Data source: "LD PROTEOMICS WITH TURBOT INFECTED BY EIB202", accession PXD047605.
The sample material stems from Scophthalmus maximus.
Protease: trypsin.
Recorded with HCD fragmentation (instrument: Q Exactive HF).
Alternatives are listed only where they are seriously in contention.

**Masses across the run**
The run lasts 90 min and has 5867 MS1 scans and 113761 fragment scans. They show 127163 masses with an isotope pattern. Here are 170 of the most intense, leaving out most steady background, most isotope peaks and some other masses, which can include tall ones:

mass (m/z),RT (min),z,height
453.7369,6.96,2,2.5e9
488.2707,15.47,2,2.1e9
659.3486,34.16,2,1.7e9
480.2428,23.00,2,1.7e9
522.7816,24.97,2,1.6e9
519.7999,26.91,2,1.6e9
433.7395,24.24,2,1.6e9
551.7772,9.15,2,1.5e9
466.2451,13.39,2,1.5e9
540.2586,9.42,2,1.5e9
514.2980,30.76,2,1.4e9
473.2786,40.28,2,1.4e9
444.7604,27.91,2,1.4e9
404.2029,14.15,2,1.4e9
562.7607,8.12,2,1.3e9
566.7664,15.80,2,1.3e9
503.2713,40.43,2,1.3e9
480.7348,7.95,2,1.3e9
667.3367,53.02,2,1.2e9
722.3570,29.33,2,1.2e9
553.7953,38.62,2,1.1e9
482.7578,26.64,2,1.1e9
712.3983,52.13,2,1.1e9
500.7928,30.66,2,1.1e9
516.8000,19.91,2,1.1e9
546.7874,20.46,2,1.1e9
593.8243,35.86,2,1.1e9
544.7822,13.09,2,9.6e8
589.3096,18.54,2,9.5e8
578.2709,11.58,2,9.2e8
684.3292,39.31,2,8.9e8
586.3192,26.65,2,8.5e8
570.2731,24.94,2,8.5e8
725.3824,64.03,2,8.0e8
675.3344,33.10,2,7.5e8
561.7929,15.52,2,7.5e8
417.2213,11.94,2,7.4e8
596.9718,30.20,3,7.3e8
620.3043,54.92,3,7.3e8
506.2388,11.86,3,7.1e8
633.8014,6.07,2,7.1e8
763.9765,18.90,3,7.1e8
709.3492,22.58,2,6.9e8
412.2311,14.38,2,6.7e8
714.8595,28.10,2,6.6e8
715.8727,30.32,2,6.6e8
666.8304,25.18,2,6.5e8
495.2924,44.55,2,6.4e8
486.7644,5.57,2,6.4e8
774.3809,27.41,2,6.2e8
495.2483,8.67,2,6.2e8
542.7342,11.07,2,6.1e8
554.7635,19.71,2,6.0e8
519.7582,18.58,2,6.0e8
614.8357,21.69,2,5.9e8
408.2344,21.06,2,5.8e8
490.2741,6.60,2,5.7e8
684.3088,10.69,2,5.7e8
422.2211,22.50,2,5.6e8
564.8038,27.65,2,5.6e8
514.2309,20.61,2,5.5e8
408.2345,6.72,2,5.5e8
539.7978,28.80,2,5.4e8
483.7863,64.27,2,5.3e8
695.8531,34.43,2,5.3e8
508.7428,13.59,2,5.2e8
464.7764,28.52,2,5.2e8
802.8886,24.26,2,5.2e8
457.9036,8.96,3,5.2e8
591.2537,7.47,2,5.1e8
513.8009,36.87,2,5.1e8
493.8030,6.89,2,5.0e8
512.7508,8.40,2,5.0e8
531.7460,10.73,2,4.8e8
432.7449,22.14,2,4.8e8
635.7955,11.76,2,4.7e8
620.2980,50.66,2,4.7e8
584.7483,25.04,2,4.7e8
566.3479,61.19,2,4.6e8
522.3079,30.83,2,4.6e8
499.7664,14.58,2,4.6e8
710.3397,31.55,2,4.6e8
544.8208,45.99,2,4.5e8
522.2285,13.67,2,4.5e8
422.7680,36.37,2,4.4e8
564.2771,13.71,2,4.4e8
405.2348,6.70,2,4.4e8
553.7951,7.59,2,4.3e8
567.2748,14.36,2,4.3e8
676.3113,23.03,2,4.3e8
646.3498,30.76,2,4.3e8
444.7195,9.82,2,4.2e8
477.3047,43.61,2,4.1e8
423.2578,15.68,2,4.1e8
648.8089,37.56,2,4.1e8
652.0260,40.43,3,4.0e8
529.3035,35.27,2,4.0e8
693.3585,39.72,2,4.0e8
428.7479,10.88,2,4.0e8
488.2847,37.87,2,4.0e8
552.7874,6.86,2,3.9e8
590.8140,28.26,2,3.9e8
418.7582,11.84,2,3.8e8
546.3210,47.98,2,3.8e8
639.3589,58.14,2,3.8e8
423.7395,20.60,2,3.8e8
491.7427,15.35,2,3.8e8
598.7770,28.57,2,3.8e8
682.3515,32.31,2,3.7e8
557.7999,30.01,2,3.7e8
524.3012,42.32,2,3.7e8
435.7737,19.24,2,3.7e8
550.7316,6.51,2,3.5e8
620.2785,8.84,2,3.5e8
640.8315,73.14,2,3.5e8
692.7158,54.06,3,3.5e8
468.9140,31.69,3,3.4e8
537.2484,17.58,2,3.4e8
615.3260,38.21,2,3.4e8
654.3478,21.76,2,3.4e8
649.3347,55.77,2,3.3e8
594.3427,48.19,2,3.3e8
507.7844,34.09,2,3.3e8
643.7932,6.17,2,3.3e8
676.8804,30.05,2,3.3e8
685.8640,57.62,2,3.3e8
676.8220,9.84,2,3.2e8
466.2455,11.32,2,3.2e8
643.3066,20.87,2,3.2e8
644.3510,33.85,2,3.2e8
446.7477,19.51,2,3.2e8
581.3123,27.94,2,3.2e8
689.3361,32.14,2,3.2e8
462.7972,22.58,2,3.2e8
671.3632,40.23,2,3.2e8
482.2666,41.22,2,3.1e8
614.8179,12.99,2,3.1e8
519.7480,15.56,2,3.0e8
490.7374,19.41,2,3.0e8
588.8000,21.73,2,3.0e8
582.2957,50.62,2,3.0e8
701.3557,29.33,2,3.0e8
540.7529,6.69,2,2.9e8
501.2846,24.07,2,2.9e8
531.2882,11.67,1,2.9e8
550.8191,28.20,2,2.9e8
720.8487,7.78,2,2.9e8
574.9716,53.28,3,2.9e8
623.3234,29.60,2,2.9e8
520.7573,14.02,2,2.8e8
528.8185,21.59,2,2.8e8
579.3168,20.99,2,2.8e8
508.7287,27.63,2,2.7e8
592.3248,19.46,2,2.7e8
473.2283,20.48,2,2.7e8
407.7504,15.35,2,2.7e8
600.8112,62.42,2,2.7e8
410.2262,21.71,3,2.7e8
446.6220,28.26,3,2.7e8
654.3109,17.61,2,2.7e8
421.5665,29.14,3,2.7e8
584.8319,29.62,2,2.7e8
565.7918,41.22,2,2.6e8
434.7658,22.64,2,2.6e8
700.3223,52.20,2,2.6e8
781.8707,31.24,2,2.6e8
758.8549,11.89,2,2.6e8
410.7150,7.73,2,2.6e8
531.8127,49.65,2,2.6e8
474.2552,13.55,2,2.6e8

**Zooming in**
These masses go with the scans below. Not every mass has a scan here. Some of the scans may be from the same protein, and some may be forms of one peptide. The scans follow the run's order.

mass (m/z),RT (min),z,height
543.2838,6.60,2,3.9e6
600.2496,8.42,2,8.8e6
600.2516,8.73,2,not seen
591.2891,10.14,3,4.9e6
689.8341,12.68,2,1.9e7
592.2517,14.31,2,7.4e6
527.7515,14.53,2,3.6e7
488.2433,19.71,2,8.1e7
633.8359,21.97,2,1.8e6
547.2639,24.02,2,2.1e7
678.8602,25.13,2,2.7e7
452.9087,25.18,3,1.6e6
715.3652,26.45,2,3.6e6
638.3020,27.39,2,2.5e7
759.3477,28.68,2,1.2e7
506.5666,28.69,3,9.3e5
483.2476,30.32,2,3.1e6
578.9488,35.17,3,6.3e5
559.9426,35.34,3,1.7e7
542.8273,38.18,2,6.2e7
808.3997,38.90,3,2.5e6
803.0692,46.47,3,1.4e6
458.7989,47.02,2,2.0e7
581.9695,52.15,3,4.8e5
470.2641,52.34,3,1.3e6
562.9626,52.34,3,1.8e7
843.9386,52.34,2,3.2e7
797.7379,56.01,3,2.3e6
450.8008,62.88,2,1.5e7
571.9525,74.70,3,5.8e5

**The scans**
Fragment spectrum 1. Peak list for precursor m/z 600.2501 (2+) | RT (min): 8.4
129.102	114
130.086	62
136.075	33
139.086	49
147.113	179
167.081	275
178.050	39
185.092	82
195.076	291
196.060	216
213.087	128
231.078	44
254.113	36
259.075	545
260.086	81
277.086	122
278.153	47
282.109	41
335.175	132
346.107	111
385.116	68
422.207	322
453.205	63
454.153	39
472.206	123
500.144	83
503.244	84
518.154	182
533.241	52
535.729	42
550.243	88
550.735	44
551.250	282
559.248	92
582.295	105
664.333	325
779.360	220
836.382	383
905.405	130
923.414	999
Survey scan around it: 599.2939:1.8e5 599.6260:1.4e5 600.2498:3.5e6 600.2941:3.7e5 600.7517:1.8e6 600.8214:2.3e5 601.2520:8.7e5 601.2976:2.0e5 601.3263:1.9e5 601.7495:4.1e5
Fragment annotation: 129.102 is y1-H2O+, 130.086 is y1-NH3+, 147.113 is y1+, 213.087 is b2-CH4SO+, 259.075 is b2-H2O+, 260.086 is int(SGD), 277.086 is b2+, 278.153 is y2+, 335.175 is y3+, 346.107 is b3-H2O+, 422.207 is y4+, 453.205 is y9-H2O++, 518.154 is b5-H2O+, 533.241 is y5-H2O+, 535.729 is y10++, 551.250 is y5+, 664.333 is y6+, 779.360 is y7+, 836.382 is y8+, 905.405 is y9-H2O+, 923.414 is y9+
Top candidate: EM(ox)SGDLESGMK (very strong, 99%)
Source protein: Annexin (anxa11a, A0A8D3BGJ0)

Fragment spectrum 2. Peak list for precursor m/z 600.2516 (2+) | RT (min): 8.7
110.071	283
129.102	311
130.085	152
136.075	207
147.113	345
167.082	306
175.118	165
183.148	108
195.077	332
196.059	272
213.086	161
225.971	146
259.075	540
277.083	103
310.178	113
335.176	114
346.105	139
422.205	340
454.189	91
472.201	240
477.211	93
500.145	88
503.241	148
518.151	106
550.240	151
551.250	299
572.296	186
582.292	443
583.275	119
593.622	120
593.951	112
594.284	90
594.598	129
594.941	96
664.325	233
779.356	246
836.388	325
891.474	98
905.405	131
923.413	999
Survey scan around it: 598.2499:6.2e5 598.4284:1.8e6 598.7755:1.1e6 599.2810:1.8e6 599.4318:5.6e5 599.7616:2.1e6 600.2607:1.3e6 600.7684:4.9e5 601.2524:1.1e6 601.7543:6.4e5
Same precursor as scan 1 and at about the same time. Recurring here: scan 1's y1+, y3+, y4+, y5+, y6+, y7+, y8+ and y9+.
Fragment annotation: 129.102 is y1-H2O+, 130.085 is y1-NH3+, 147.113 is y1+, 213.086 is b2-CH4SO+, 259.075 is b2-H2O+, 277.083 is b2+, 335.176 is y3+, 346.105 is b3-H2O+, 422.205 is y4+, 518.151 is b5-H2O+, 551.250 is y5+, 664.325 is y6+, 779.356 is y7+, 836.388 is y8+, 905.405 is y9-H2O+, 923.413 is y9+
Top candidate: EM(ox)SGDLESGMK (very strong, 99%)
Source protein: Annexin (anxa11a, A0A8D3BGJ0)

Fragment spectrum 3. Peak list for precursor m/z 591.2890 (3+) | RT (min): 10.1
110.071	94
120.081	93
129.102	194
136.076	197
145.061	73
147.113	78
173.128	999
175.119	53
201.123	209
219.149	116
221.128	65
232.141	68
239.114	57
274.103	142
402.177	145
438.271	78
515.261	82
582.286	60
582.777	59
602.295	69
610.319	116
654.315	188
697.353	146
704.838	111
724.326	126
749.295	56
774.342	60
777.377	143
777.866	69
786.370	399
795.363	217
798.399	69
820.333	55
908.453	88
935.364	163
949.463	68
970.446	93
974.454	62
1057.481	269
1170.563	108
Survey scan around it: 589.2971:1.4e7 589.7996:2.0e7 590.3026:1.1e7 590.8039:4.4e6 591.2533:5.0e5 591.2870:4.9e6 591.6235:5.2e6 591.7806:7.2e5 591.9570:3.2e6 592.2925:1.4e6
Fragment annotation: 110.071 is Imm-H, 129.102 is y1-H2O+, 136.076 is Imm-Y, 145.061 is int(SG), 147.113 is y1+, 173.128 is a2+, 201.123 is b2+, 239.114 is int(TH), 274.103 is int(GDT), 402.177 is int(YTH), 438.271 is y3+, 515.261 is int(LYTH), 602.295 is b5+, 610.319 is y5+, 654.315 is y12++, 697.353 is y6+, 704.838 is y13++, 786.370 is y14++, 798.399 is y7+, 970.446 is y9+, 974.454 is b9+, 1057.481 is y10+, 1170.563 is y11+
Top candidate: SLYTHISGDTSGDYKK (very strong, 99%)
Source protein: Annexin (anxa11a, A0A8D3BGJ0)

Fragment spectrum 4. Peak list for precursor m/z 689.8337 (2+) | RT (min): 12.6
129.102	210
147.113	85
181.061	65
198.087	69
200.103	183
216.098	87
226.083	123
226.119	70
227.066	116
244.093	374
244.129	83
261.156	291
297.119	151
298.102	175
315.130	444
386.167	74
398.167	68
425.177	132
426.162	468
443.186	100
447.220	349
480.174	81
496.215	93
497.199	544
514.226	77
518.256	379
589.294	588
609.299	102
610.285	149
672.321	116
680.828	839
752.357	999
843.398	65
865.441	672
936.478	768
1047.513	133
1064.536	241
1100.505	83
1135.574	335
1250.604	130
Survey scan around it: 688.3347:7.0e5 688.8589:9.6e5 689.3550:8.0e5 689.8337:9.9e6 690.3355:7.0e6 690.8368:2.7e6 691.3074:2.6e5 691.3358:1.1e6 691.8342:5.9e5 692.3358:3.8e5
Fragment annotation: 129.102 is y1-H2O+, 147.113 is y1+, 200.103 is int(AQ), 216.098 is a2+, 226.083 is b2-H2O+, 227.066 is b2-NH3+, 244.093 is b2+, 244.129 is y2-NH3+, 261.156 is y2+, 297.119 is b3-H2O+, 298.102 is b3-NH3+, 315.130 is b3+, 386.167 is int(DAQA), 425.177 is b4-H2O+, 426.162 is b4-NH3+, 443.186 is b4+, 447.220 is y4+, 496.215 is b5-H2O+, 497.199 is b5-NH3+, 514.226 is b5+, 518.256 is y5+, 589.294 is y6+, 609.299 is b6-H2O+, 610.285 is b6-NH3+, 680.828 is prec-H2O++, 752.357 is y7+, 843.398 is b8-H2O+, 865.441 is y8+, 936.478 is y9+, 1047.513 is y10-NH3+, 1064.536 is y10+, 1100.505 is b11-H2O+, 1135.574 is y11+, 1250.604 is y12+
Top candidate: QDAQALYAAGENK (very strong, 99%)
Source protein: Annexin (anxa11a, A0A8D3BGJ0)

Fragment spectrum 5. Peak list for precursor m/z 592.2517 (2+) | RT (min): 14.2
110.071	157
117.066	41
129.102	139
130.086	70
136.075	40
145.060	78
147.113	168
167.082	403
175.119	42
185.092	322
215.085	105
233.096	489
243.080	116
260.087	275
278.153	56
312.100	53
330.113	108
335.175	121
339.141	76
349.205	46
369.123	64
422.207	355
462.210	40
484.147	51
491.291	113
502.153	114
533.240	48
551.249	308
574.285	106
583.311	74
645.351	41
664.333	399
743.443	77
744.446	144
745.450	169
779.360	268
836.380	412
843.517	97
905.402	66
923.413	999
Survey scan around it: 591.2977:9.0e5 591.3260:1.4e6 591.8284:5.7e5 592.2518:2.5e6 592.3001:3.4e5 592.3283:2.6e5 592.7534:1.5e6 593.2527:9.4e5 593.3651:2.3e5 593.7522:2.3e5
Relative to scan 1, this peptide measures about 16.00 Da lighter. The peaks in common include scan 1's y2+, y3+, y4+, y5+, y6+, y7+, y8+ and y9+.
Fragment annotation: 117.066 is int(SG-CO), 129.102 is y1-H2O+, 130.086 is y1-NH3+, 145.060 is int(SG), 147.113 is y1+, 233.096 is a2+, 243.080 is b2-H2O+, 260.087 is int(SGD), 278.153 is y2+, 330.113 is b3-H2O+, 335.175 is y3+, 422.207 is y4+, 462.210 is y9++, 533.240 is y5-H2O+, 551.249 is y5+, 664.333 is y6+, 779.360 is y7+, 836.380 is y8+, 905.402 is y9-H2O+, 923.413 is y9+
Top candidate: EMSGDLESGMK (very strong, 99%)
Source protein: Annexin (anxa11a, A0A8D3BGJ0)

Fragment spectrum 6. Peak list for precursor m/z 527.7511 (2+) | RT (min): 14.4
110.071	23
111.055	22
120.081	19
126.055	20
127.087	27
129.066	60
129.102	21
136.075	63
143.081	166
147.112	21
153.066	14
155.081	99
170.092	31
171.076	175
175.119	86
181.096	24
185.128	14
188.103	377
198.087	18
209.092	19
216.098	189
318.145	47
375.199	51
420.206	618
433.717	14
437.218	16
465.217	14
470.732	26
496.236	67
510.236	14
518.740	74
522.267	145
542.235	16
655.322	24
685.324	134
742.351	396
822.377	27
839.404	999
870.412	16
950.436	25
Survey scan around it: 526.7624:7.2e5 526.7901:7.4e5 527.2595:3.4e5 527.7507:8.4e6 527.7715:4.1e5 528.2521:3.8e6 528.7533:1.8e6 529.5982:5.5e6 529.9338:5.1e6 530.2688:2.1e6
Fragment annotation: 120.081 is Imm-F, 127.087 is int(PG-CO), 136.075 is Imm-Y, 155.081 is int(PG), 175.119 is y1+, 188.103 is a2+, 198.087 is b2-H2O+, 216.098 is b2+, 318.145 is int(PGY), 375.199 is y3+, 420.206 is y7++, 470.732 is y8++, 522.267 is y4+, 685.324 is y5+, 742.351 is y6+, 822.377 is y7-NH3+, 839.404 is y7+
Top candidate: NTPGYFAER (very strong, 99%)
Source protein: Annexin (anxa11a, A0A8D3BGJ0)

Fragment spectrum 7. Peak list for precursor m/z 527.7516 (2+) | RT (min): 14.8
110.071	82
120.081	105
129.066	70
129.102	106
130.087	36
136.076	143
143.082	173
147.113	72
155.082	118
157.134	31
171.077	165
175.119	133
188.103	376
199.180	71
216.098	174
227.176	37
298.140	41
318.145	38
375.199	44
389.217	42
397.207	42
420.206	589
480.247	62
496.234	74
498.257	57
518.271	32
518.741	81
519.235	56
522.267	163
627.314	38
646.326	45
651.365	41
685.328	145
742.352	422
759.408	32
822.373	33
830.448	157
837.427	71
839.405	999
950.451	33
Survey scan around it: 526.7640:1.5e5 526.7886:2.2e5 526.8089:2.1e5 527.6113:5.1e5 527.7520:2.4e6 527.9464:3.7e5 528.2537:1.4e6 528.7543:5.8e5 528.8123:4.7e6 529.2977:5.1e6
The same precursor as scan 6 and at about the same time. Shared peaks include that scan's b2+, y1+, y3+, y4+, y5+, y6+, y7+ and y7++.
Fragment annotation: 120.081 is Imm-F, 136.076 is Imm-Y, 155.082 is int(PG), 175.119 is y1+, 188.103 is a2+, 216.098 is b2+, 318.145 is int(PGY), 375.199 is y3+, 420.206 is y7++, 518.741 is prec-H2O++, 519.235 is prec-NH3++, 522.267 is y4+, 685.328 is y5+, 742.352 is y6+, 822.373 is y7-NH3+, 839.405 is y7+
Top candidate: NTPGYFAER (very strong, 99%)
Source protein: Annexin (anxa11a, A0A8D3BGJ0)

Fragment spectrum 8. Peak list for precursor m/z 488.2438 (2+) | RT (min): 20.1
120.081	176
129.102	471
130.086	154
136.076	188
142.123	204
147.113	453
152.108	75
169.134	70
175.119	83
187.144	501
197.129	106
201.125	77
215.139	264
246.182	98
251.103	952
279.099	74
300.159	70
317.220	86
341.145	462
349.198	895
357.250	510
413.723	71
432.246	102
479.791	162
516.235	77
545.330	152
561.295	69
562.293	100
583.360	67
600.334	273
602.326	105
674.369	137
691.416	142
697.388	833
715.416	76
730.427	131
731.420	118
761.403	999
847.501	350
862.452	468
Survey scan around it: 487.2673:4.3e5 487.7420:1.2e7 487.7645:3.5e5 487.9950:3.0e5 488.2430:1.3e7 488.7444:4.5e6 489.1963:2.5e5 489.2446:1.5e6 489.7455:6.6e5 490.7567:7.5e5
Fragment annotation: 129.102 is y1-H2O+, 130.086 is y1-NH3+, 136.076 is Imm-Y, 147.113 is y1+, 251.103 is a2+, 279.099 is b2+, 341.145 is int(PGAD), 349.198 is y7++, 357.250 is y3+, 600.334 is y6+, 697.388 is y7+
Top candidate: DYPGADPLK (very strong, 98%)
Source protein: Annexin (anxa11a, A0A8D3BGJ0)
Probably mixed in: KGVAINFVK, 2+, precursor 488.30. Ions: 246.182 is y2+, 583.360 is b6+, 691.416 is y6+, 730.427 is b7+, 847.501 is y8+

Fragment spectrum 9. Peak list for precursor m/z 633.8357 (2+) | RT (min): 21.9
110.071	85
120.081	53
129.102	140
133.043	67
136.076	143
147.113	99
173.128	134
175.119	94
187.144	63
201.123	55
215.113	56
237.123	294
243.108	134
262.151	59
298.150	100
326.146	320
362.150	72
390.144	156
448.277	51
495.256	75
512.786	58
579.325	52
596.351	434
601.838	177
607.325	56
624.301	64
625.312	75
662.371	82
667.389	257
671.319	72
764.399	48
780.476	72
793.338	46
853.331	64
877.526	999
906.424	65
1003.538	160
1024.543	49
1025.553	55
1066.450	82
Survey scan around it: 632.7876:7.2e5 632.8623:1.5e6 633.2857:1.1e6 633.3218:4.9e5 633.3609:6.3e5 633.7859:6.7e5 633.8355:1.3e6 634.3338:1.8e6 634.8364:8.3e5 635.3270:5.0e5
Fragment annotation: 175.119 is y1+, 215.113 is a4+, 243.108 is b4+, 326.146 is b5-CH4SO+, 362.150 is a5+, 390.144 is b5+, 512.786 is y9++, 579.325 is y5-NH3+, 596.351 is y5+, 601.838 is prec-CH4SO++, 667.389 is y6+, 671.319 is b8+, 780.476 is y7+, 877.526 is y8+
Top candidate: GGGAM(ox)PIAPPINR (very strong, 99%)
Source protein: Annexin (anxa11a, A0A8D3BGJ0)

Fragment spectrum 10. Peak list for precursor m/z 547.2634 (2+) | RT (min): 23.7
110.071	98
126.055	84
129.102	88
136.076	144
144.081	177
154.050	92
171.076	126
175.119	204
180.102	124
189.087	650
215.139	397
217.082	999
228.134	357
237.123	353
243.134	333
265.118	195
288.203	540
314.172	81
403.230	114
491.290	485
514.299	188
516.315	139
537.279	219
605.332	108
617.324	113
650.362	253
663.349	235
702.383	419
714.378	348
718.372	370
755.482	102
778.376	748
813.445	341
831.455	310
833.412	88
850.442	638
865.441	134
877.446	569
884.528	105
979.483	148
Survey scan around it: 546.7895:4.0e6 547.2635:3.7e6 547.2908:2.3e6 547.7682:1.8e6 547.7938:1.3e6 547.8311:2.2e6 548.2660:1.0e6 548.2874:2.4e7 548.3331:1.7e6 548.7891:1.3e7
Fragment annotation: 175.119 is y1+, 189.087 is a2+, 217.082 is b2+, 288.203 is y2+, 403.230 is y3+, 516.315 is y4+, 663.349 is y5+, 714.378 is y6-CH4SO+, 778.376 is y6+, 813.445 is y7-CH4SO+, 877.446 is y7+
Top candidate: SEVDM(ox)LDIR (very strong, 99%)
Source protein: Annexin (anxa11a, A0A8D3BGJ0)
Probably mixed in: LEAEIAQYR, 2+, precursor 546.79. Ions: 243.134 is b2+, 314.172 is b3+, 537.279 is y4+, 650.362 is y5+, 850.442 is y7+, 979.483 is y8+

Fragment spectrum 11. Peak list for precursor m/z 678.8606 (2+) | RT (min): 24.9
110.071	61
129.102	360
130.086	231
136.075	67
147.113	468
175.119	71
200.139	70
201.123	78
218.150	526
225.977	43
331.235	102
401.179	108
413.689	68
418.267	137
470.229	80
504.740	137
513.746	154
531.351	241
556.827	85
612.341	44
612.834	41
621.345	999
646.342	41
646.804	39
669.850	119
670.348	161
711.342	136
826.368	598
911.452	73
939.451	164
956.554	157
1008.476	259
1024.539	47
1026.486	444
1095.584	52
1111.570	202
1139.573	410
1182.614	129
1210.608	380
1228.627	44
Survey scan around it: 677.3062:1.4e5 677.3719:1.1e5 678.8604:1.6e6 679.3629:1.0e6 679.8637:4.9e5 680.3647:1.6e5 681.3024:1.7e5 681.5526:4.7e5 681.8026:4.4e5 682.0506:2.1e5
Fragment annotation: 129.102 is y1-H2O+, 130.086 is y1-NH3+, 147.113 is y1+, 200.139 is y2-H2O+, 201.123 is y2-NH3+, 218.150 is y2+, 331.235 is y3+, 401.179 is b3+, 413.689 is b7++, 418.267 is y4+, 470.229 is b8++, 504.740 is b9-H2O++, 513.746 is b9++, 531.351 is y5+, 556.827 is y10++, 612.341 is y11-H2O++, 612.834 is y11-NH3++, 621.345 is y11++, 669.850 is prec-H2O++, 670.348 is prec-NH3++, 711.342 is b6+, 826.368 is b7+, 939.451 is b8+, 1008.476 is b9-H2O+, 1026.486 is b9+, 1111.570 is a10+, 1139.573 is b10+, 1182.614 is a11+, 1210.608 is b11+
Top candidate: DERPNVDISLAK (very strong, 99%)
Source protein: Annexin (anxa11a, A0A8D3BGJ0)

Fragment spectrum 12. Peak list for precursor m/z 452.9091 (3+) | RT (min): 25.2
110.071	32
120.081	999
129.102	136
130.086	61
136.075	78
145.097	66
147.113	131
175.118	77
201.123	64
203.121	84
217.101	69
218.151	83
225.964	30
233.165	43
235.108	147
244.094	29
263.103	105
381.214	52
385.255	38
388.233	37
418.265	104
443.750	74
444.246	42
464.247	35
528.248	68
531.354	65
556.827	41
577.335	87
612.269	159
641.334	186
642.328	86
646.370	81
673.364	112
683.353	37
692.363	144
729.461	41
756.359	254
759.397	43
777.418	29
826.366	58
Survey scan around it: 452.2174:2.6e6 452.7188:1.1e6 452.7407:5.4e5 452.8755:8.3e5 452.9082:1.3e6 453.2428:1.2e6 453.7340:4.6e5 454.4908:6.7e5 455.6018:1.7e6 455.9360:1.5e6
The same neutral mass as scan 11, in a different charge state and at about the same time. The peaks in common include that scan's b7+, y1+, y2+, y4+, y5+ and y10++.
Fragment annotation: 129.102 is y1-H2O+, 130.086 is y1-NH3+, 147.113 is y1+, 201.123 is y2-NH3+, 218.151 is y2+, 418.265 is y4+, 531.354 is y5+, 556.827 is y10++, 612.269 is b5+, 646.370 is y6+, 826.366 is b7+
Top candidate: DERPNVDISLAK (very strong, 99%)
Source protein: Annexin (anxa11a, A0A8D3BGJ0)

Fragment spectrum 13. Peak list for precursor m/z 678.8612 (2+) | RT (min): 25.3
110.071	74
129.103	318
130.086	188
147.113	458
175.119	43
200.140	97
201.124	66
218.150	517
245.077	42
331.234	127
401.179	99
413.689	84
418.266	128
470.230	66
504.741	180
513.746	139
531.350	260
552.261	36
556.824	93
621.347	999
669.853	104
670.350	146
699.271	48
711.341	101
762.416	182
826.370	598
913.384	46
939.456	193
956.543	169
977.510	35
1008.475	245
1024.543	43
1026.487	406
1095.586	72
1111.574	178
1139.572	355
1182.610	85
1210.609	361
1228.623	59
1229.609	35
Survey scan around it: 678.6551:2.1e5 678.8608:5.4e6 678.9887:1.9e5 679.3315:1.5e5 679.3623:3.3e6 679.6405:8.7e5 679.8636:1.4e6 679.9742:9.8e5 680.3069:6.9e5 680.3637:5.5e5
The same precursor as scan 11 and at about the same time. Shared peaks include that scan's b11+, y1+, y2+, y3+, y4+, y5+, y10++ and y11++.
Fragment annotation: 129.103 is y1-H2O+, 130.086 is y1-NH3+, 147.113 is y1+, 200.140 is y2-H2O+, 201.124 is y2-NH3+, 218.150 is y2+, 245.077 is b2+, 331.234 is y3+, 401.179 is b3+, 413.689 is b7++, 418.266 is y4+, 470.230 is b8++, 504.741 is b9-H2O++, 513.746 is b9++, 531.350 is y5+, 556.824 is y10++, 621.347 is y11++, 669.853 is prec-H2O++, 670.350 is prec-NH3++, 711.341 is b6+, 826.370 is b7+, 939.456 is b8+, 956.543 is y9+, 1008.475 is b9-H2O+, 1026.487 is b9+, 1111.574 is a10+, 1139.572 is b10+, 1182.610 is a11+, 1210.609 is b11+
Top candidate: DERPNVDISLAK (very strong, 99%)
Source protein: Annexin (anxa11a, A0A8D3BGJ0)

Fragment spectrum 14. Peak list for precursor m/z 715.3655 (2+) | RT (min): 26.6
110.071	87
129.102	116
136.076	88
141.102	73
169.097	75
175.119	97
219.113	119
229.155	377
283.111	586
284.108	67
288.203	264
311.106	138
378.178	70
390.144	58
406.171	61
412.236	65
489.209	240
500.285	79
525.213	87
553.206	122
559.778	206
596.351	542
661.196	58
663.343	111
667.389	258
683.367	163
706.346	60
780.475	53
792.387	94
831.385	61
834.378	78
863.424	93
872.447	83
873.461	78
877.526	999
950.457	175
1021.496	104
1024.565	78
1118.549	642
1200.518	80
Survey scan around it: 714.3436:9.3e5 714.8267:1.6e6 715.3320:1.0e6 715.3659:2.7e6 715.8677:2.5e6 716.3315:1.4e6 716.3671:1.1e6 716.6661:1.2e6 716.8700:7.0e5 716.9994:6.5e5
Relative to scan 9, this peptide measures about 163.06 Da heavier. Shared peaks include scan 9's y1+, y5+, y6+, y7+ and y8+. Shifted by that mass: scan 9's b4+ to 406.171 (b5+ here), b5+ to 553.206 (b6+ here), b8+ to 834.378 (b9+ here).
Fragment annotation: 136.076 is Imm-Y, 175.119 is y1+, 378.178 is a5+, 406.171 is b5+, 489.209 is b6-CH4SO+, 525.213 is a6+, 553.206 is b6+, 596.351 is y5+, 667.389 is y6+, 683.367 is prec-CH4SO++, 780.475 is y7+, 834.378 is b9+, 877.526 is y8+, 1024.565 is y9+
Top candidate: YGGGAM(ox)PIAPPINR (strong, 90%)
Source protein: Annexin (anxa11a, A0A8D3BGJ0)

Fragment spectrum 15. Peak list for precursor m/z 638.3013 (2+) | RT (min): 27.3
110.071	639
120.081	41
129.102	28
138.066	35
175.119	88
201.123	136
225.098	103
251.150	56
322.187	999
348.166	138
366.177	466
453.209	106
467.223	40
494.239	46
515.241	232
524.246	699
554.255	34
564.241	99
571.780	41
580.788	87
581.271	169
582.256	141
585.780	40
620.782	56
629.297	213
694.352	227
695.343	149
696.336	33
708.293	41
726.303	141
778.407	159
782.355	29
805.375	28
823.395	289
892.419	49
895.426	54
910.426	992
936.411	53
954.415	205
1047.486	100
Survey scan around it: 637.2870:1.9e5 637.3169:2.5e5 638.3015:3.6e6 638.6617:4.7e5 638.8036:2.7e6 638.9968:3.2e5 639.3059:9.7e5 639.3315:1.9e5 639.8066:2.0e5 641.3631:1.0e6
Fragment annotation: 110.071 is Imm-H, 120.081 is Imm-F, 175.119 is y1+, 201.123 is a2+, 225.098 is int(HS), 251.150 is int(LH), 322.187 is y2+, 366.177 is b3+, 453.209 is b4+, 467.223 is int(LHSE), 494.239 is y4+, 515.241 is y9-H2O++, 524.246 is y9++, 554.255 is a5+, 564.241 is b5-H2O+, 571.780 is y10-H2O++, 580.788 is y10++, 581.271 is y5+, 582.256 is b5+, 629.297 is prec-H2O++, 694.352 is y6+, 695.343 is b6+, 823.395 is y7+, 892.419 is y8-H2O+, 910.426 is y8+, 936.411 is b9-H2O+, 954.415 is b9+, 1047.486 is y9+
Top candidate: DLHSELSGDFR (very strong, 99%)
Source protein: Annexin (anxa11a, A0A8D3BGJ0)

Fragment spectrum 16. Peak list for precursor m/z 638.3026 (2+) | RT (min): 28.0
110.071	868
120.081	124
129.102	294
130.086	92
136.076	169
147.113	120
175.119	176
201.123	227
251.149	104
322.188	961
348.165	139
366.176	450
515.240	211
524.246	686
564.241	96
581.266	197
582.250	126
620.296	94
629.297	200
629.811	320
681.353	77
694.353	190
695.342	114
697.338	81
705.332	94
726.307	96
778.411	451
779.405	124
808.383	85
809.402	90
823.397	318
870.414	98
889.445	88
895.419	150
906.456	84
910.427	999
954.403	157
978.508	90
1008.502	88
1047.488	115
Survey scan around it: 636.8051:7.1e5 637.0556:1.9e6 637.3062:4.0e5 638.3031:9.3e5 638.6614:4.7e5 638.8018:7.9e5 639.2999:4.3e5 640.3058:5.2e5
The same precursor as scan 15. Recurring here: that scan's y1+, y2+, y5+, y6+, y7+, y8+, y9+ and y9++.
Fragment annotation: 110.071 is Imm-H, 120.081 is Imm-F, 175.119 is y1+, 201.123 is a2+, 251.149 is int(LH), 322.188 is y2+, 366.176 is b3+, 515.240 is y9-H2O++, 524.246 is y9++, 564.241 is b5-H2O+, 581.266 is y5+, 582.250 is b5+, 629.297 is prec-H2O++, 694.353 is y6+, 695.342 is b6+, 823.397 is y7+, 910.427 is y8+, 1047.488 is y9+
Top candidate: DLHSELSGDFR (very strong, 99%)
Source protein: Annexin (anxa11a, A0A8D3BGJ0)

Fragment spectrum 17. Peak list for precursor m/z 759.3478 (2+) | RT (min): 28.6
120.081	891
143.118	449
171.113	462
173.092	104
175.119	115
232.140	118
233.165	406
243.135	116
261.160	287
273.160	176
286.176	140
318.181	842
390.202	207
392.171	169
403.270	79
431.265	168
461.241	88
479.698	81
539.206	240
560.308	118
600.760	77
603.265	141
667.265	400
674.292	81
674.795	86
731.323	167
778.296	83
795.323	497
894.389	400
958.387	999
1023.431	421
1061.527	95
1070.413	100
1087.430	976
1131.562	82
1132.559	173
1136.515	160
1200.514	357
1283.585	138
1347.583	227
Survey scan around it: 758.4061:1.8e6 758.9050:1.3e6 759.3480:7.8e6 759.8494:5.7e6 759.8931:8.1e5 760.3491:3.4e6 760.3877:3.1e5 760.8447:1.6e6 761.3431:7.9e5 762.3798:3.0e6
Fragment annotation: 120.081 is Imm-F, 143.118 is a2+, 171.113 is b2+, 175.119 is y1+, 232.140 is y2+, 233.165 is int(FL-CO), 243.135 is int(LE), 261.160 is int(FL), 318.181 is b3+, 390.202 is int(FLE), 392.171 is y3+, 403.270 is a4+, 431.265 is b4+, 479.698 is y7++, 539.206 is y4+, 560.308 is b5+, 600.760 is y9++, 603.265 is y5-CH4SO+, 667.265 is y5+, 674.292 is y10++, 674.795 is y10++ isotope, 731.323 is y6-CH4SO+, 778.296 is y6-NH3+, 795.323 is y6+, 894.389 is y7-CH4SO+, 958.387 is y7+, 1023.431 is y8-CH4SO+, 1070.413 is y8-NH3+, 1087.430 is y8+, 1136.515 is y9-CH4SO+, 1200.514 is y9+, 1283.585 is y10-CH4SO+, 1347.583 is y10+
Top candidate: AVFLEYQQM(ox)C(cam)GR (very strong, 99%)
Source protein: Annexin (anxa11a, A0A8D3BGJ0)

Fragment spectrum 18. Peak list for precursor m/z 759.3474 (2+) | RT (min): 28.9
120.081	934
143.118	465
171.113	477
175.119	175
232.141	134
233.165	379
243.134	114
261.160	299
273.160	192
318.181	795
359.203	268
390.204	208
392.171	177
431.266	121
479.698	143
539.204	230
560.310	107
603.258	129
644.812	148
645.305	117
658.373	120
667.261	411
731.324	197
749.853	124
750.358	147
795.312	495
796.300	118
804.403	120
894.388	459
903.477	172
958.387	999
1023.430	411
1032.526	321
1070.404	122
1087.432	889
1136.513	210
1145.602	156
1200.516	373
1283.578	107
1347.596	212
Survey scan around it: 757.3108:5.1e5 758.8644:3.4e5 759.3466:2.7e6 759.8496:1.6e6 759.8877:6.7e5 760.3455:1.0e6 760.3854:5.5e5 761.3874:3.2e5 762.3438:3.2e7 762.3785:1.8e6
The same precursor as scan 17 and at about the same time. Shared peaks include that scan's y3+, y4+, y5+, y7+, y7++, y8+, y9+ and y10+.
Fragment annotation: 120.081 is Imm-F, 143.118 is a2+, 171.113 is b2+, 175.119 is y1+, 232.141 is y2+, 233.165 is int(FL-CO), 243.134 is int(LE), 261.160 is int(FL), 318.181 is b3+, 390.204 is int(FLE), 392.171 is y3+, 431.266 is b4+, 479.698 is y7++, 539.204 is y4+, 560.310 is b5+, 667.261 is y5+, 731.324 is y6-CH4SO+, 894.388 is y7-CH4SO+, 958.387 is y7+, 1023.430 is y8-CH4SO+, 1070.404 is y8-NH3+, 1087.432 is y8+, 1136.513 is y9-CH4SO+, 1200.516 is y9+, 1283.578 is y10-CH4SO+, 1347.596 is y10+
Top candidate: AVFLEYQQM(ox)C(cam)GR (very strong, 99%)
Source protein: Annexin (anxa11a, A0A8D3BGJ0)

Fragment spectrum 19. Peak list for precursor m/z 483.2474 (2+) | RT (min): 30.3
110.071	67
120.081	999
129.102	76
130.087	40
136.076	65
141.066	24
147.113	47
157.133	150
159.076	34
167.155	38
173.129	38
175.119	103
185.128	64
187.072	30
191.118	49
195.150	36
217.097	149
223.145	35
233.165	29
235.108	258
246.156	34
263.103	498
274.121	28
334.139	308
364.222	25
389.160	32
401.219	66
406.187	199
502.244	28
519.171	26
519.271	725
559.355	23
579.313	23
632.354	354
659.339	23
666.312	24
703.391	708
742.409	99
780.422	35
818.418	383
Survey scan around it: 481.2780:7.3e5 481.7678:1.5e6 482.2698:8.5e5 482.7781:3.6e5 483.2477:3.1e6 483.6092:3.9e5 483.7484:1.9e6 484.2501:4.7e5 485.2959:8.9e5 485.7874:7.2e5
Fragment annotation: 120.081 is Imm-F, 157.133 is int(AI-CO), 159.076 is int(N(deam)A-CO), 175.119 is y1+, 185.128 is int(AI), 187.072 is int(N(deam)A), 235.108 is a2+, 246.156 is y2+, 263.103 is b2+, 274.121 is int(LC(cam)), 334.139 is b3+, 389.160 is y3-NH3+, 406.187 is y3+, 502.244 is y4-NH3+, 519.271 is y4+, 632.354 is y5+, 703.391 is y6+, 818.418 is y7+
Top candidate: FN(deam)AILC(cam)AR (very strong, 99%)
Source protein: Annexin (anxa11a, A0A8D3BGJ0)

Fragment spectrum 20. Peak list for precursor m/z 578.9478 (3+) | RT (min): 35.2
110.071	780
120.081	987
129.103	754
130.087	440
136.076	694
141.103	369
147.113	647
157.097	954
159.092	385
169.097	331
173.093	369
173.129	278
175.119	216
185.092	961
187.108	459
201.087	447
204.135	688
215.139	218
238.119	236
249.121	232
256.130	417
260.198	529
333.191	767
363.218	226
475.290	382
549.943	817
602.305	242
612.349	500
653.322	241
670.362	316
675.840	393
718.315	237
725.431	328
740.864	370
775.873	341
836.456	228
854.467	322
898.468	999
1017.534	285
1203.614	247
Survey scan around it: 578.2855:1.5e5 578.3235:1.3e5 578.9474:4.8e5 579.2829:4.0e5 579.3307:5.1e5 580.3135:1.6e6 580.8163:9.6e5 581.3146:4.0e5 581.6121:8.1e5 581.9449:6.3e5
Fragment annotation: 110.071 is Imm-H, 120.081 is Imm-F, 129.103 is y1-H2O+, 130.087 is y1-NH3+, 136.076 is Imm-Y, 141.103 is int(PA-CO), 147.113 is y1+, 157.097 is a2+, 169.097 is int(PA), 173.093 is int(AE-CO), 185.092 is b2+, 201.087 is int(AE), 238.119 is b3-H2O+, 256.130 is b3+, 260.198 is y2+, 363.218 is y6++, 549.943 is y14+++, 602.305 is y10++, 612.349 is y5+, 675.840 is y11++, 718.315 is b7+, 725.431 is y6+, 775.873 is y13++, 836.456 is y7-H2O+, 854.467 is y7+, 1017.534 is y8+, 1203.614 is y10+
Top candidate: SPAEFDAYELH(cam)SAIK (very weak, 30%)
Source protein: Annexin (anxa11a, A0A8D3BGJ0), if the peptide is right

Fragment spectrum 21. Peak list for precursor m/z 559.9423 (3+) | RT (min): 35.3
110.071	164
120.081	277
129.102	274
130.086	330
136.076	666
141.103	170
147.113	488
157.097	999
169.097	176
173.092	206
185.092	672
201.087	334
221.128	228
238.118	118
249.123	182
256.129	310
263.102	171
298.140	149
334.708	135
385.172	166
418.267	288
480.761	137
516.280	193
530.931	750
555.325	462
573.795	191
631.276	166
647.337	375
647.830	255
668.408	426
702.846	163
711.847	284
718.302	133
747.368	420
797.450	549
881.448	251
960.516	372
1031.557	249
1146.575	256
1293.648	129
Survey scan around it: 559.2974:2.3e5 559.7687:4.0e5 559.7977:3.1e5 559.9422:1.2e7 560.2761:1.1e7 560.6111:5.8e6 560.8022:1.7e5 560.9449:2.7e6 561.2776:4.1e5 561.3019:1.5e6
Fragment annotation: 110.071 is Imm-H, 120.081 is Imm-F, 129.102 is y1-H2O+, 130.086 is y1-NH3+, 136.076 is Imm-Y, 141.103 is int(PA-CO), 147.113 is y1+, 157.097 is a2+, 169.097 is int(PA), 173.092 is int(AE-CO), 185.092 is b2+, 201.087 is int(AE), 238.118 is b3-H2O+, 256.129 is b3+, 263.102 is int(FD), 298.140 is int(PAE), 334.708 is y6++, 385.172 is b4+, 418.267 is y4+, 480.761 is y8++, 516.280 is y9++, 530.931 is y14+++, 555.325 is y5+, 573.795 is y10++, 631.276 is int(PAEFDA), 668.408 is y6+, 702.846 is y12-H2O++, 711.847 is y12++, 718.302 is b7+, 747.368 is y13++, 797.450 is y7+, 960.516 is y8+, 1031.557 is y9+, 1146.575 is y10+, 1293.648 is y11+
Top candidate: SPAEFDAYELHSAIK (very strong, 99%)
Source protein: Annexin (anxa11a, A0A8D3BGJ0)

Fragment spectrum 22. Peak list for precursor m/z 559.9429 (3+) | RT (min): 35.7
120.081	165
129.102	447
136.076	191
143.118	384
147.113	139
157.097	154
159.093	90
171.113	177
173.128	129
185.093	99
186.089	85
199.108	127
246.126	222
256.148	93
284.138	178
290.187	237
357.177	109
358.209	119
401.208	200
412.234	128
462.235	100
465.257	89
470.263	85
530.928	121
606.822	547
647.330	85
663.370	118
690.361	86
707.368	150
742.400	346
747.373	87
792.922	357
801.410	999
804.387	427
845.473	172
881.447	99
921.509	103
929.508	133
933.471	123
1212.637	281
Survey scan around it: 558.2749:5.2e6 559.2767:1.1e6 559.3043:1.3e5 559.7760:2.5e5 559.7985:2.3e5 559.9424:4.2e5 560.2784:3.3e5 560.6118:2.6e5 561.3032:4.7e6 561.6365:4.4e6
Same precursor as scan 21 and at about the same time. Recurring here: scan 21's b2+, y1+, y13++ and y14+++.
Fragment annotation: 120.081 is Imm-F, 129.102 is y1-H2O+, 136.076 is Imm-Y, 147.113 is y1+, 157.097 is a2+, 185.093 is b2+, 530.928 is y14+++, 647.330 is y11++, 747.373 is y13++
Top candidate: SPAEFDAYELHSAIK (weak, 60%)
Source protein: Annexin (anxa11a, A0A8D3BGJ0), if the peptide is right

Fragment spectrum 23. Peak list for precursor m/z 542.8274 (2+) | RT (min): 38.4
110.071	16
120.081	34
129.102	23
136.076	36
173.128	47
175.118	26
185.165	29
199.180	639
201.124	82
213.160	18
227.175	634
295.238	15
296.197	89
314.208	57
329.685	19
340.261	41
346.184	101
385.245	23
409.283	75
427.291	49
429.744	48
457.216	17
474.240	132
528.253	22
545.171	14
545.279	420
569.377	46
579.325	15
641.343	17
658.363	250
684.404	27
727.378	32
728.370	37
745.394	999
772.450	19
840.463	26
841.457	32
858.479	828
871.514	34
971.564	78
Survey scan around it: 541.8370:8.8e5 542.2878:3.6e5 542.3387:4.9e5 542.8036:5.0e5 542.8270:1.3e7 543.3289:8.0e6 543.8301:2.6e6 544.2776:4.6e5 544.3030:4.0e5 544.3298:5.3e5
Fragment annotation: 173.128 is int(IS-CO), 175.118 is y1+, 199.180 is a2+, 201.124 is int(IS), 227.175 is b2+, 296.197 is int(LIS-H2O), 314.208 is int(LIS), 329.685 is y6++, 340.261 is b3+, 346.184 is y3+, 385.245 is int(ISLA), 409.283 is b4-H2O+, 427.291 is b4+, 429.744 is y8++, 457.216 is y4-NH3+, 474.240 is y4+, 528.253 is y5-NH3+, 545.279 is y5+, 641.343 is y6-NH3+, 658.363 is y6+, 727.378 is y7-H2O+, 728.370 is y7-NH3+, 745.394 is y7+, 840.463 is y8-H2O+, 841.457 is y8-NH3+, 858.479 is y8+, 971.564 is y9+
Top candidate: LLISLAQGNR (very strong, 99%)
Source protein: Annexin (anxa11a, A0A8D3BGJ0)

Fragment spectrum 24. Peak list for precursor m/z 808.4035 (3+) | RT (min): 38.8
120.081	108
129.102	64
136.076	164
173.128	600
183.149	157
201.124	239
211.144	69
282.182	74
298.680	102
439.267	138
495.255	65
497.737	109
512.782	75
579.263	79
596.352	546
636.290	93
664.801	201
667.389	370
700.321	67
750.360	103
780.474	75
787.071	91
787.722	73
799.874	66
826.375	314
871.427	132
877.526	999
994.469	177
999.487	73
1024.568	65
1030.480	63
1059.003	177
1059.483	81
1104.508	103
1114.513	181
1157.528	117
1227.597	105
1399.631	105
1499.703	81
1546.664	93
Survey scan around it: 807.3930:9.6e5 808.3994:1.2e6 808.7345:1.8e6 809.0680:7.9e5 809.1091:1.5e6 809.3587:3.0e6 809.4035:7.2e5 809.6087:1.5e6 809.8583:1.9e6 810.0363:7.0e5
Against scan 14, this peptide measures about 993.47 Da heavier. Recurring here: that scan's y5+, y6+, y7+, y8+ and y9+. Shifted by that mass: scan 14's b5+ to 1399.631 (b15+ here), b6+ to 1546.664 (b16+ here).
Fragment annotation: 136.076 is Imm-Y, 183.149 is int(PI-CO), 211.144 is int(PI), 282.182 is int(PIA), 298.680 is y5++, 439.267 is y8++, 495.255 is b5+, 512.782 is y9++, 596.352 is y5+, 667.389 is y6+, 780.474 is y7+, 787.071 is prec-CH4SO+++, 826.375 is b8+, 877.526 is y8+, 994.469 is b10+, 1024.568 is y9+, 1157.528 is b11+, 1399.631 is b15+, 1546.664 is b16+
Top candidate: VPSPNPSM(ox)PAYGGGAM(ox)PIAPPINR (strong, 90%)
Source protein: Annexin (anxa11a, A0A8D3BGJ0)

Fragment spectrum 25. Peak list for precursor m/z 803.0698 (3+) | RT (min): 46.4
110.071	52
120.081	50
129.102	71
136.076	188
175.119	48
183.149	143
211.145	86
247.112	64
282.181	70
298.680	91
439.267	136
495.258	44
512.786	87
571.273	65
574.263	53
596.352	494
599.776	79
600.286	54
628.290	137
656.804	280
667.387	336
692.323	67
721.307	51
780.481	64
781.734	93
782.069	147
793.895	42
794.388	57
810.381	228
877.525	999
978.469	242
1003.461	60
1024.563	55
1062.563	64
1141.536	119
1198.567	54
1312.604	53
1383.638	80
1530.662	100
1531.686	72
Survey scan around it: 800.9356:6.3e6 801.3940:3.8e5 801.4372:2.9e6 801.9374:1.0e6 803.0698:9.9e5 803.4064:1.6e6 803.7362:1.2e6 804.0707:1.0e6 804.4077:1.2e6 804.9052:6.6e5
Relative to scan 24, this peptide measures about 16.00 Da lighter. Shared peaks include scan 24's y5+, y5++, y6+, y7+, y8+, y8++, y9+ and y9++. Moved by the same mass: scan 24's b8+ to 810.381, b10+ to 978.469, b11+ to 1141.536, b15+ to 1383.638, b16+ to 1530.662.
Fragment annotation: 136.076 is Imm-Y, 175.119 is y1+, 183.149 is int(PI-CO), 211.145 is int(PI), 282.181 is int(PIA), 298.680 is y5++, 439.267 is y8++, 495.258 is b5+, 512.786 is y9++, 596.352 is y5+, 667.387 is y6+, 780.481 is y7+, 781.734 is prec-CH4SO+++, 782.069 is prec-CH4SO+++ isotope, 810.381 is b8+, 877.525 is y8+, 978.469 is b10+, 1024.563 is y9+, 1141.536 is b11+, 1198.567 is b12+, 1312.604 is b14+, 1383.638 is b15+, 1530.662 is b16+
Top candidate: VPSPNPSMPAYGGGAM(ox)PIAPPINR (strong, 95%)
Source protein: Annexin (anxa11a, A0A8D3BGJ0)

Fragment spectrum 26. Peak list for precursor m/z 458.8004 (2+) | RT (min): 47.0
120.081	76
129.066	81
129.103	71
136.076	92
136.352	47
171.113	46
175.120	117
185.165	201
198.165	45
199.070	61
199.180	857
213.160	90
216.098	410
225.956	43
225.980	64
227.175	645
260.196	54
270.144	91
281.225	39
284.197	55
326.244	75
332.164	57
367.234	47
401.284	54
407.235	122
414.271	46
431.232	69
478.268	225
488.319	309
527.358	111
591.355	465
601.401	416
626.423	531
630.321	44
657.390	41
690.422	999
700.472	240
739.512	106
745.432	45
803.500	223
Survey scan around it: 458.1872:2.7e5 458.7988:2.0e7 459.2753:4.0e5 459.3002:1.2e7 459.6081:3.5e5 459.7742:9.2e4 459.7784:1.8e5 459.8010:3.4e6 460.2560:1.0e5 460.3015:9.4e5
Fragment annotation: 129.103 is y1-H2O+, 185.165 is int(LV-CO), 199.180 is a2+, 213.160 is int(LV), 227.175 is b2+, 260.196 is y2+, 284.197 is int(VLA), 326.244 is b3+, 332.164 is int(LAM(ox)), 407.235 is y3+, 414.271 is y4-CH4SO+, 431.232 is int(VLAM(ox)), 478.268 is y4+, 527.358 is y5-CH4SO+, 591.355 is y5+, 626.423 is y6-CH4SO+, 657.390 is b6+, 690.422 is y6+, 739.512 is y7-CH4SO+, 803.500 is y7+
Top candidate: ILVLAM(ox)LK (very strong, 99%)
Source protein: Annexin (anxa11a, A0A8D3BGJ0)

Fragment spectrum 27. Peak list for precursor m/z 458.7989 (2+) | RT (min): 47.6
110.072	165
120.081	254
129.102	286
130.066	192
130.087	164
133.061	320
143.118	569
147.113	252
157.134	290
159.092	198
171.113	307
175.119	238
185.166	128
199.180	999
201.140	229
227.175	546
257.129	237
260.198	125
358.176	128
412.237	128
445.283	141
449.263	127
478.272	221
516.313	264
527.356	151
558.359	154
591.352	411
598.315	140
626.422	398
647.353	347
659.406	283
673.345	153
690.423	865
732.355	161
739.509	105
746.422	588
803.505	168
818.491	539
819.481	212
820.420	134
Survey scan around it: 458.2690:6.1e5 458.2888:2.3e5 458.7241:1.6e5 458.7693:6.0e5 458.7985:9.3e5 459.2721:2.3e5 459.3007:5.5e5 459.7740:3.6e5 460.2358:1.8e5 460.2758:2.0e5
Same precursor as scan 26. The peaks in common include that scan's b2+, y2+, y4+, y5+, y6+ and y7+.
Fragment annotation: 129.102 is y1-H2O+, 130.087 is y1-NH3+, 147.113 is y1+, 199.180 is a2+, 227.175 is b2+, 260.198 is y2+, 478.272 is y4+, 527.356 is y5-CH4SO+, 591.352 is y5+, 626.422 is y6-CH4SO+, 690.423 is y6+, 739.509 is y7-CH4SO+, 803.505 is y7+
Top candidate: ILVLAM(ox)LK (very strong, 99%)
Source protein: Annexin (anxa11a, A0A8D3BGJ0)

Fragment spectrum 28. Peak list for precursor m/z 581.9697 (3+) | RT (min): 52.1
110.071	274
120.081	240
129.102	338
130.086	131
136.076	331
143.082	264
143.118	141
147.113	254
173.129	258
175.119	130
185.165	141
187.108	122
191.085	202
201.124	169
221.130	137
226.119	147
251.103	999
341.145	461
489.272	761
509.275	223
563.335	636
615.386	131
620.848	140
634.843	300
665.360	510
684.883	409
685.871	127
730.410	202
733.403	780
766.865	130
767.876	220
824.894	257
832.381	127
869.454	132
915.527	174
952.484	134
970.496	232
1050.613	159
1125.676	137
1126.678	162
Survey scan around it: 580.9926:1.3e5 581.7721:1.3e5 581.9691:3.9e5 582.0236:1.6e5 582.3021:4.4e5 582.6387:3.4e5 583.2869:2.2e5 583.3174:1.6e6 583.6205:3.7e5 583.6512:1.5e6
Relative to scan 8, the neutral mass is about 768.41 Da heavier. Moved by the same mass, divided by the ion's charge: that scan's y1+ to 915.527 (y7+ here), y3+ to 1125.676 (y9+ here), y7++ to 733.403 (y13++ here).
Fragment annotation: 136.076 is Imm-Y, 175.119 is y1+, 226.119 is int(PGA), 251.103 is a2+, 341.145 is int(PGAD), 489.272 is y13+++, 563.335 is y9++, 615.386 is y5+, 620.848 is y10++, 684.883 is y12++, 730.410 is y6+, 733.403 is y13++, 915.527 is y7+, 1125.676 is y9+, 1126.678 is y9+ isotope
Top candidate: DYPGADPLK(cam)DVEVLR (moderate, 75%)
Source protein: Annexin (anxa11a, A0A8D3BGJ0), if the peptide is right

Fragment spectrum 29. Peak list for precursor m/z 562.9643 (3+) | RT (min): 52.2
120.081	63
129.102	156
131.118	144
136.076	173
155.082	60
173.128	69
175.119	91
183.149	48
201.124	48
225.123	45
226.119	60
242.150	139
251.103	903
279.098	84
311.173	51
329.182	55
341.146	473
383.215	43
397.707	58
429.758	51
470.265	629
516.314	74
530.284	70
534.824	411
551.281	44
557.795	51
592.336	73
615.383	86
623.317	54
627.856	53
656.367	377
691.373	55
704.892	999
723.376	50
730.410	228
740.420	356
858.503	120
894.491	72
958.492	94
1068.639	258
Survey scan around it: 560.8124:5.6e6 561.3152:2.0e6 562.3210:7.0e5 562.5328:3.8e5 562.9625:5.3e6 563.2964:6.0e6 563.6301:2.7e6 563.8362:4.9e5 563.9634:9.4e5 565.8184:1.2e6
Relative to scan 8, this peptide measures about 711.40 Da heavier. Recurring here: scan 8's b2+. Moved by the same mass, divided by the ion's charge: scan 8's y1+ to 858.503 (y7+ here), y3+ to 1068.639 (y9+ here), y7++ to 704.892 (y13++ here).
Fragment annotation: 136.076 is Imm-Y, 155.082 is int(PG), 175.119 is y1+, 226.119 is int(PGA), 251.103 is a2+, 279.098 is b2+, 341.146 is int(PGAD), 429.758 is y7++, 470.265 is y13+++, 516.314 is y4+, 534.824 is y9++, 551.281 is int(PGADPL), 592.336 is y10++, 615.383 is y5+, 627.856 is y11++, 656.367 is y12++, 704.892 is y13++, 730.410 is y6+, 858.503 is y7+, 1068.639 is y9+
Top candidate: DYPGADPLKDVEVLR (very strong, 99%)
Source protein: Annexin (anxa11a, A0A8D3BGJ0)
Probably mixed in: LQSIM(ox)GVAMPLFHAR, 3+, precursor 562.96. Ions: 242.150 is b2+, 329.182 is b3+, 383.215 is y3+, 530.284 is y4+, 740.420 is y6+

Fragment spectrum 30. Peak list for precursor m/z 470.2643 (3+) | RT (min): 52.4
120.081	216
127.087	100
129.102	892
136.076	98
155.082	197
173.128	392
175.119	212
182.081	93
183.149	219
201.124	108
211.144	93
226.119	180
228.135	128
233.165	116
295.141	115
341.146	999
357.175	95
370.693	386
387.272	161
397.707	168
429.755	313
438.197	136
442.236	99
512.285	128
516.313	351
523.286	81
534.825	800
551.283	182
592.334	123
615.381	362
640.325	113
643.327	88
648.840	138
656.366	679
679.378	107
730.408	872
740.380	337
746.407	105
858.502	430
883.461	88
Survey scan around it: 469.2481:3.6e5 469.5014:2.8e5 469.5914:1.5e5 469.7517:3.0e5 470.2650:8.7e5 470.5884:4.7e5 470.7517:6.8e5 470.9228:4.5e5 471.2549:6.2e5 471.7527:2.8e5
Relative to scan 29, the neutral mass is about 278.10 Da lighter. The two peak together, so the shorter may have broken off the longer in the ion source. The peaks in common include scan 29's y4+, y5+, y6+, y7+, y7++, y9++, y10++ and y12++.
Fragment annotation: 127.087 is a2+, 155.082 is b2+, 175.119 is y1+, 183.149 is int(PL-CO), 211.144 is int(PL), 226.119 is b3+, 341.146 is b4+, 387.272 is y3+, 397.707 is b8++, 429.755 is y7++, 438.197 is b5+, 516.313 is y4+, 523.286 is a6+, 534.825 is y9++, 551.283 is b6+, 592.334 is y10++, 615.381 is y5+, 656.366 is y12++, 679.378 is b7+, 730.408 is y6+, 858.502 is y7+
Top candidate: PGADPLKDVEVLR (very strong, 99%)
Source protein: Annexin (anxa11a, A0A8D3BGJ0)

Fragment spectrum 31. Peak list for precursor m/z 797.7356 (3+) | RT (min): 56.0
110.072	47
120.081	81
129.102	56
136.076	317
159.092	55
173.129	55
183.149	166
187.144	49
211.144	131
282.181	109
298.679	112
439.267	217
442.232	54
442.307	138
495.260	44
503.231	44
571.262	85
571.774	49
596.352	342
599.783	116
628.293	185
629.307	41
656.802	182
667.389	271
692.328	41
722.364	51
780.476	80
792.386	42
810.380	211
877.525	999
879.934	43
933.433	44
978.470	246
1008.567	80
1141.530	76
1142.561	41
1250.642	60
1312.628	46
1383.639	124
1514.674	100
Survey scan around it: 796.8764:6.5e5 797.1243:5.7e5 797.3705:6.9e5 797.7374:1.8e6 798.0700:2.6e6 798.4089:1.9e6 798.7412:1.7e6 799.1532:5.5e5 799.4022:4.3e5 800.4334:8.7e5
Compared with scan 25, the neutral mass is about 16.00 Da lighter. Shared peaks include scan 25's b11+, b15+, y5+, y5++, y6+, y7+, y8+ and y8++. Moved by the same mass: that scan's b16+ to 1514.674, y9+ to 1008.567.
Fragment annotation: 136.076 is Imm-Y, 183.149 is int(PI-CO), 211.144 is int(PI), 282.181 is int(PIA), 298.679 is y5++, 439.267 is y8++, 495.260 is b5+, 596.352 is y5+, 667.389 is y6+, 780.476 is y7+, 810.380 is b8+, 877.525 is y8+, 978.470 is b10+, 1008.567 is y9+, 1141.530 is b11+, 1383.639 is b15+, 1514.674 is b16+
Top candidate: VPSPNPSMPAYGGGAMPIAPPINR (strong, 85%)
Source protein: Annexin (anxa11a, A0A8D3BGJ0)

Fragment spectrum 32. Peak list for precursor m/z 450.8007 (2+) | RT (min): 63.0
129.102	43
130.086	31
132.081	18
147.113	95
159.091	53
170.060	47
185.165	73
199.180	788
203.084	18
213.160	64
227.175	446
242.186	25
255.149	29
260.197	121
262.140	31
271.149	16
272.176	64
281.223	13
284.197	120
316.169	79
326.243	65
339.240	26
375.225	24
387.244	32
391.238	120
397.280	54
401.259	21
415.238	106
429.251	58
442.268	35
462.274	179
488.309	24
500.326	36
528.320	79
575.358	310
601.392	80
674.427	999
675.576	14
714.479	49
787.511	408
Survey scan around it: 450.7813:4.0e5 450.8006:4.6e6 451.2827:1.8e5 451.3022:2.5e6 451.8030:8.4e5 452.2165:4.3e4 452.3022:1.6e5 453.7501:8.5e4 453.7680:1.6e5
Relative to scan 27, this peptide measures about 16.00 Da lighter. Recurring here: that scan's b2+, y1+ and y2+. Moved by the same mass: that scan's y4+ to 462.274, y5+ to 575.358, y6+ to 674.427, y7+ to 787.511.
Fragment annotation: 129.102 is y1-H2O+, 130.086 is y1-NH3+, 147.113 is y1+, 185.165 is int(LV-CO), 199.180 is a2+, 203.084 is int(AM), 213.160 is int(LV), 227.175 is b2+, 242.186 is y2-H2O+, 260.197 is y2+, 284.197 is int(VLA), 316.169 is int(LAM), 326.243 is b3+, 391.238 is y3+, 397.280 is int(LVLA), 415.238 is int(VLAM), 429.251 is int(LAML), 462.274 is y4+, 575.358 is y5+, 674.427 is y6+, 787.511 is y7+
Top candidate: ILVLAMLK (very strong, 99%)
Source protein: Annexin (anxa11a, A0A8D3BGJ0)

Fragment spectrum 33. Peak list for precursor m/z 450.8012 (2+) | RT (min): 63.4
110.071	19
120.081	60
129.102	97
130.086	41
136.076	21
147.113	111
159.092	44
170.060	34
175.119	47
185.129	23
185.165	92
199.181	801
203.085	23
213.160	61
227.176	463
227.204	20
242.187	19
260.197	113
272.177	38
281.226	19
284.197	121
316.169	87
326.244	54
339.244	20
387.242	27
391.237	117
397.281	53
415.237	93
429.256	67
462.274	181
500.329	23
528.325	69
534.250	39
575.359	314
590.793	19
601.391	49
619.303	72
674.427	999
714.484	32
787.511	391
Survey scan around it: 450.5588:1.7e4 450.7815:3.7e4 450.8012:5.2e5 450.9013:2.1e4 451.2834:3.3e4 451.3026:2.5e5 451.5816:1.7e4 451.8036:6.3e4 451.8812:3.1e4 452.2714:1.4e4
The same precursor as scan 32 and at about the same time. Recurring here: that scan's b3+, y1+, y2+, y3+, y4+, y5+, y6+ and y7+.
Fragment annotation: 129.102 is y1-H2O+, 130.086 is y1-NH3+, 147.113 is y1+, 185.129 is int(LA), 185.165 is int(LV-CO), 199.181 is a2+, 203.085 is int(AM), 213.160 is int(LV), 227.176 is b2+, 242.187 is y2-H2O+, 260.197 is y2+, 284.197 is int(VLA), 316.169 is int(LAM), 326.244 is b3+, 391.237 is y3+, 397.281 is int(LVLA), 415.237 is int(VLAM), 429.256 is int(LAML), 462.274 is y4+, 575.359 is y5+, 674.427 is y6+, 787.511 is y7+
Top candidate: ILVLAMLK (very strong, 99%)
Source protein: Annexin (anxa11a, A0A8D3BGJ0)

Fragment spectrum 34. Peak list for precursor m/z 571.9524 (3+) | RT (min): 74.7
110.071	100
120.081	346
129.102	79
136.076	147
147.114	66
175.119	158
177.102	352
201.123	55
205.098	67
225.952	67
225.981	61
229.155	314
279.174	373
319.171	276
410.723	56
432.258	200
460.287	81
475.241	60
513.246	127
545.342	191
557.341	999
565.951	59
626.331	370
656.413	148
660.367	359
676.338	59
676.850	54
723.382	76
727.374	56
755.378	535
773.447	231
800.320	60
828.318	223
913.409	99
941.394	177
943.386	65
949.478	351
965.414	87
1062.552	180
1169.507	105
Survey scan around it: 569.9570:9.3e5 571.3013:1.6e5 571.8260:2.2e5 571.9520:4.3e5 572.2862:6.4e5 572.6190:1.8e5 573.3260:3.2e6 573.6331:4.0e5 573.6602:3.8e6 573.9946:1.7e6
Fragment annotation: 120.081 is Imm-F, 175.119 is y1+, 177.102 is a2+, 205.098 is b2+, 319.171 is y3+, 432.258 is y4+, 545.342 is y5+, 565.951 is prec-H2O+++, 660.367 is y6+, 676.338 is y12++, 755.378 is y14++, 773.447 is y7+, 800.320 is a8+, 828.318 is b8+, 941.394 is b9+, 1169.507 is b11+
Top candidate: GFGTDEQAIIDLLGSR with a sodium ion in place of a proton (+21.982 Da); the site is not settled (strong, 90%)
Source protein: Annexin (anxa11a, A0A8D3BGJ0)

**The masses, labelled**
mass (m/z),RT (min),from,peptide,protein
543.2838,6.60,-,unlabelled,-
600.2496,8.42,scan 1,EM(ox)SGDLESGMK,anxa11a
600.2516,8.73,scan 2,EM(ox)SGDLESGMK,anxa11a
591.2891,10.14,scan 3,SLYTHISGDTSGDYKK,anxa11a
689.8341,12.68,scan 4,QDAQALYAAGENK,anxa11a
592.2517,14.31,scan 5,EMSGDLESGMK,anxa11a
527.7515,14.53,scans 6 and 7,NTPGYFAER,anxa11a
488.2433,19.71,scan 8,DYPGADPLK,anxa11a
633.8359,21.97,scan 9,GGGAM(ox)PIAPPINR,anxa11a
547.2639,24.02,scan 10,SEVDM(ox)LDIR,anxa11a
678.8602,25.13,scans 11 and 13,DERPNVDISLAK,anxa11a
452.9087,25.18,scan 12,DERPNVDISLAK,anxa11a
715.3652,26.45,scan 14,YGGGAM(ox)PIAPPINR,anxa11a
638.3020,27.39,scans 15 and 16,DLHSELSGDFR,anxa11a
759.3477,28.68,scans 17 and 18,AVFLEYQQM(ox)C(cam)GR,anxa11a
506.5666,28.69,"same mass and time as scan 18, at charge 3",AVFLEYQQM(ox)C(cam)GR,anxa11a
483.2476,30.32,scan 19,FN(deam)AILC(cam)AR,anxa11a
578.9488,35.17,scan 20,SPAEFDAYELH(cam)SAIK (only a guess),"anxa11a, if the peptide is right"
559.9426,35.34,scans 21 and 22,SPAEFDAYELHSAIK,anxa11a
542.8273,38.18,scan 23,LLISLAQGNR,anxa11a
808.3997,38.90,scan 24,VPSPNPSM(ox)PAYGGGAM(ox)PIAPPINR,anxa11a
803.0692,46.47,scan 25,VPSPNPSMPAYGGGAM(ox)PIAPPINR,anxa11a
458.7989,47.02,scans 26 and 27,ILVLAM(ox)LK,anxa11a
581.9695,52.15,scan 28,DYPGADPLK(cam)DVEVLR (uncertain),"anxa11a, if the peptide is right"
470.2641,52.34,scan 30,PGADPLKDVEVLR,anxa11a
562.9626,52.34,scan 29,DYPGADPLKDVEVLR,anxa11a
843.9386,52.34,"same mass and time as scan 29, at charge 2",DYPGADPLKDVEVLR,anxa11a
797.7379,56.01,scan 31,VPSPNPSMPAYGGGAMPIAPPINR,anxa11a
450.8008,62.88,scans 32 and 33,ILVLAMLK,anxa11a
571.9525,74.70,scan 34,GFGTDEQAIIDLLGSR + a sodium ion in place of a proton (+21.982 Da) (site open),anxa11a

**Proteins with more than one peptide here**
- Scans 1, 2, 3, 4, 5, 6, 7, 8, 9, 10, 11, 12, 13, 14, 15, 16, 17, 18, 19, 21, 23, 24, 25, 26, 27, 29, 30, 31, 32, 33 and 34: 19 peptides of Annexin (anxa11a, A0A8D3BGJ0). These scans cover residues 211-234, 242-256, 261-276, 299-332, 383-417, 425-432, 439-450, 459-469, 477-485, 508-516 and 526-541 of its 551 residues. Scans 20, 22 and 28 may belong here too.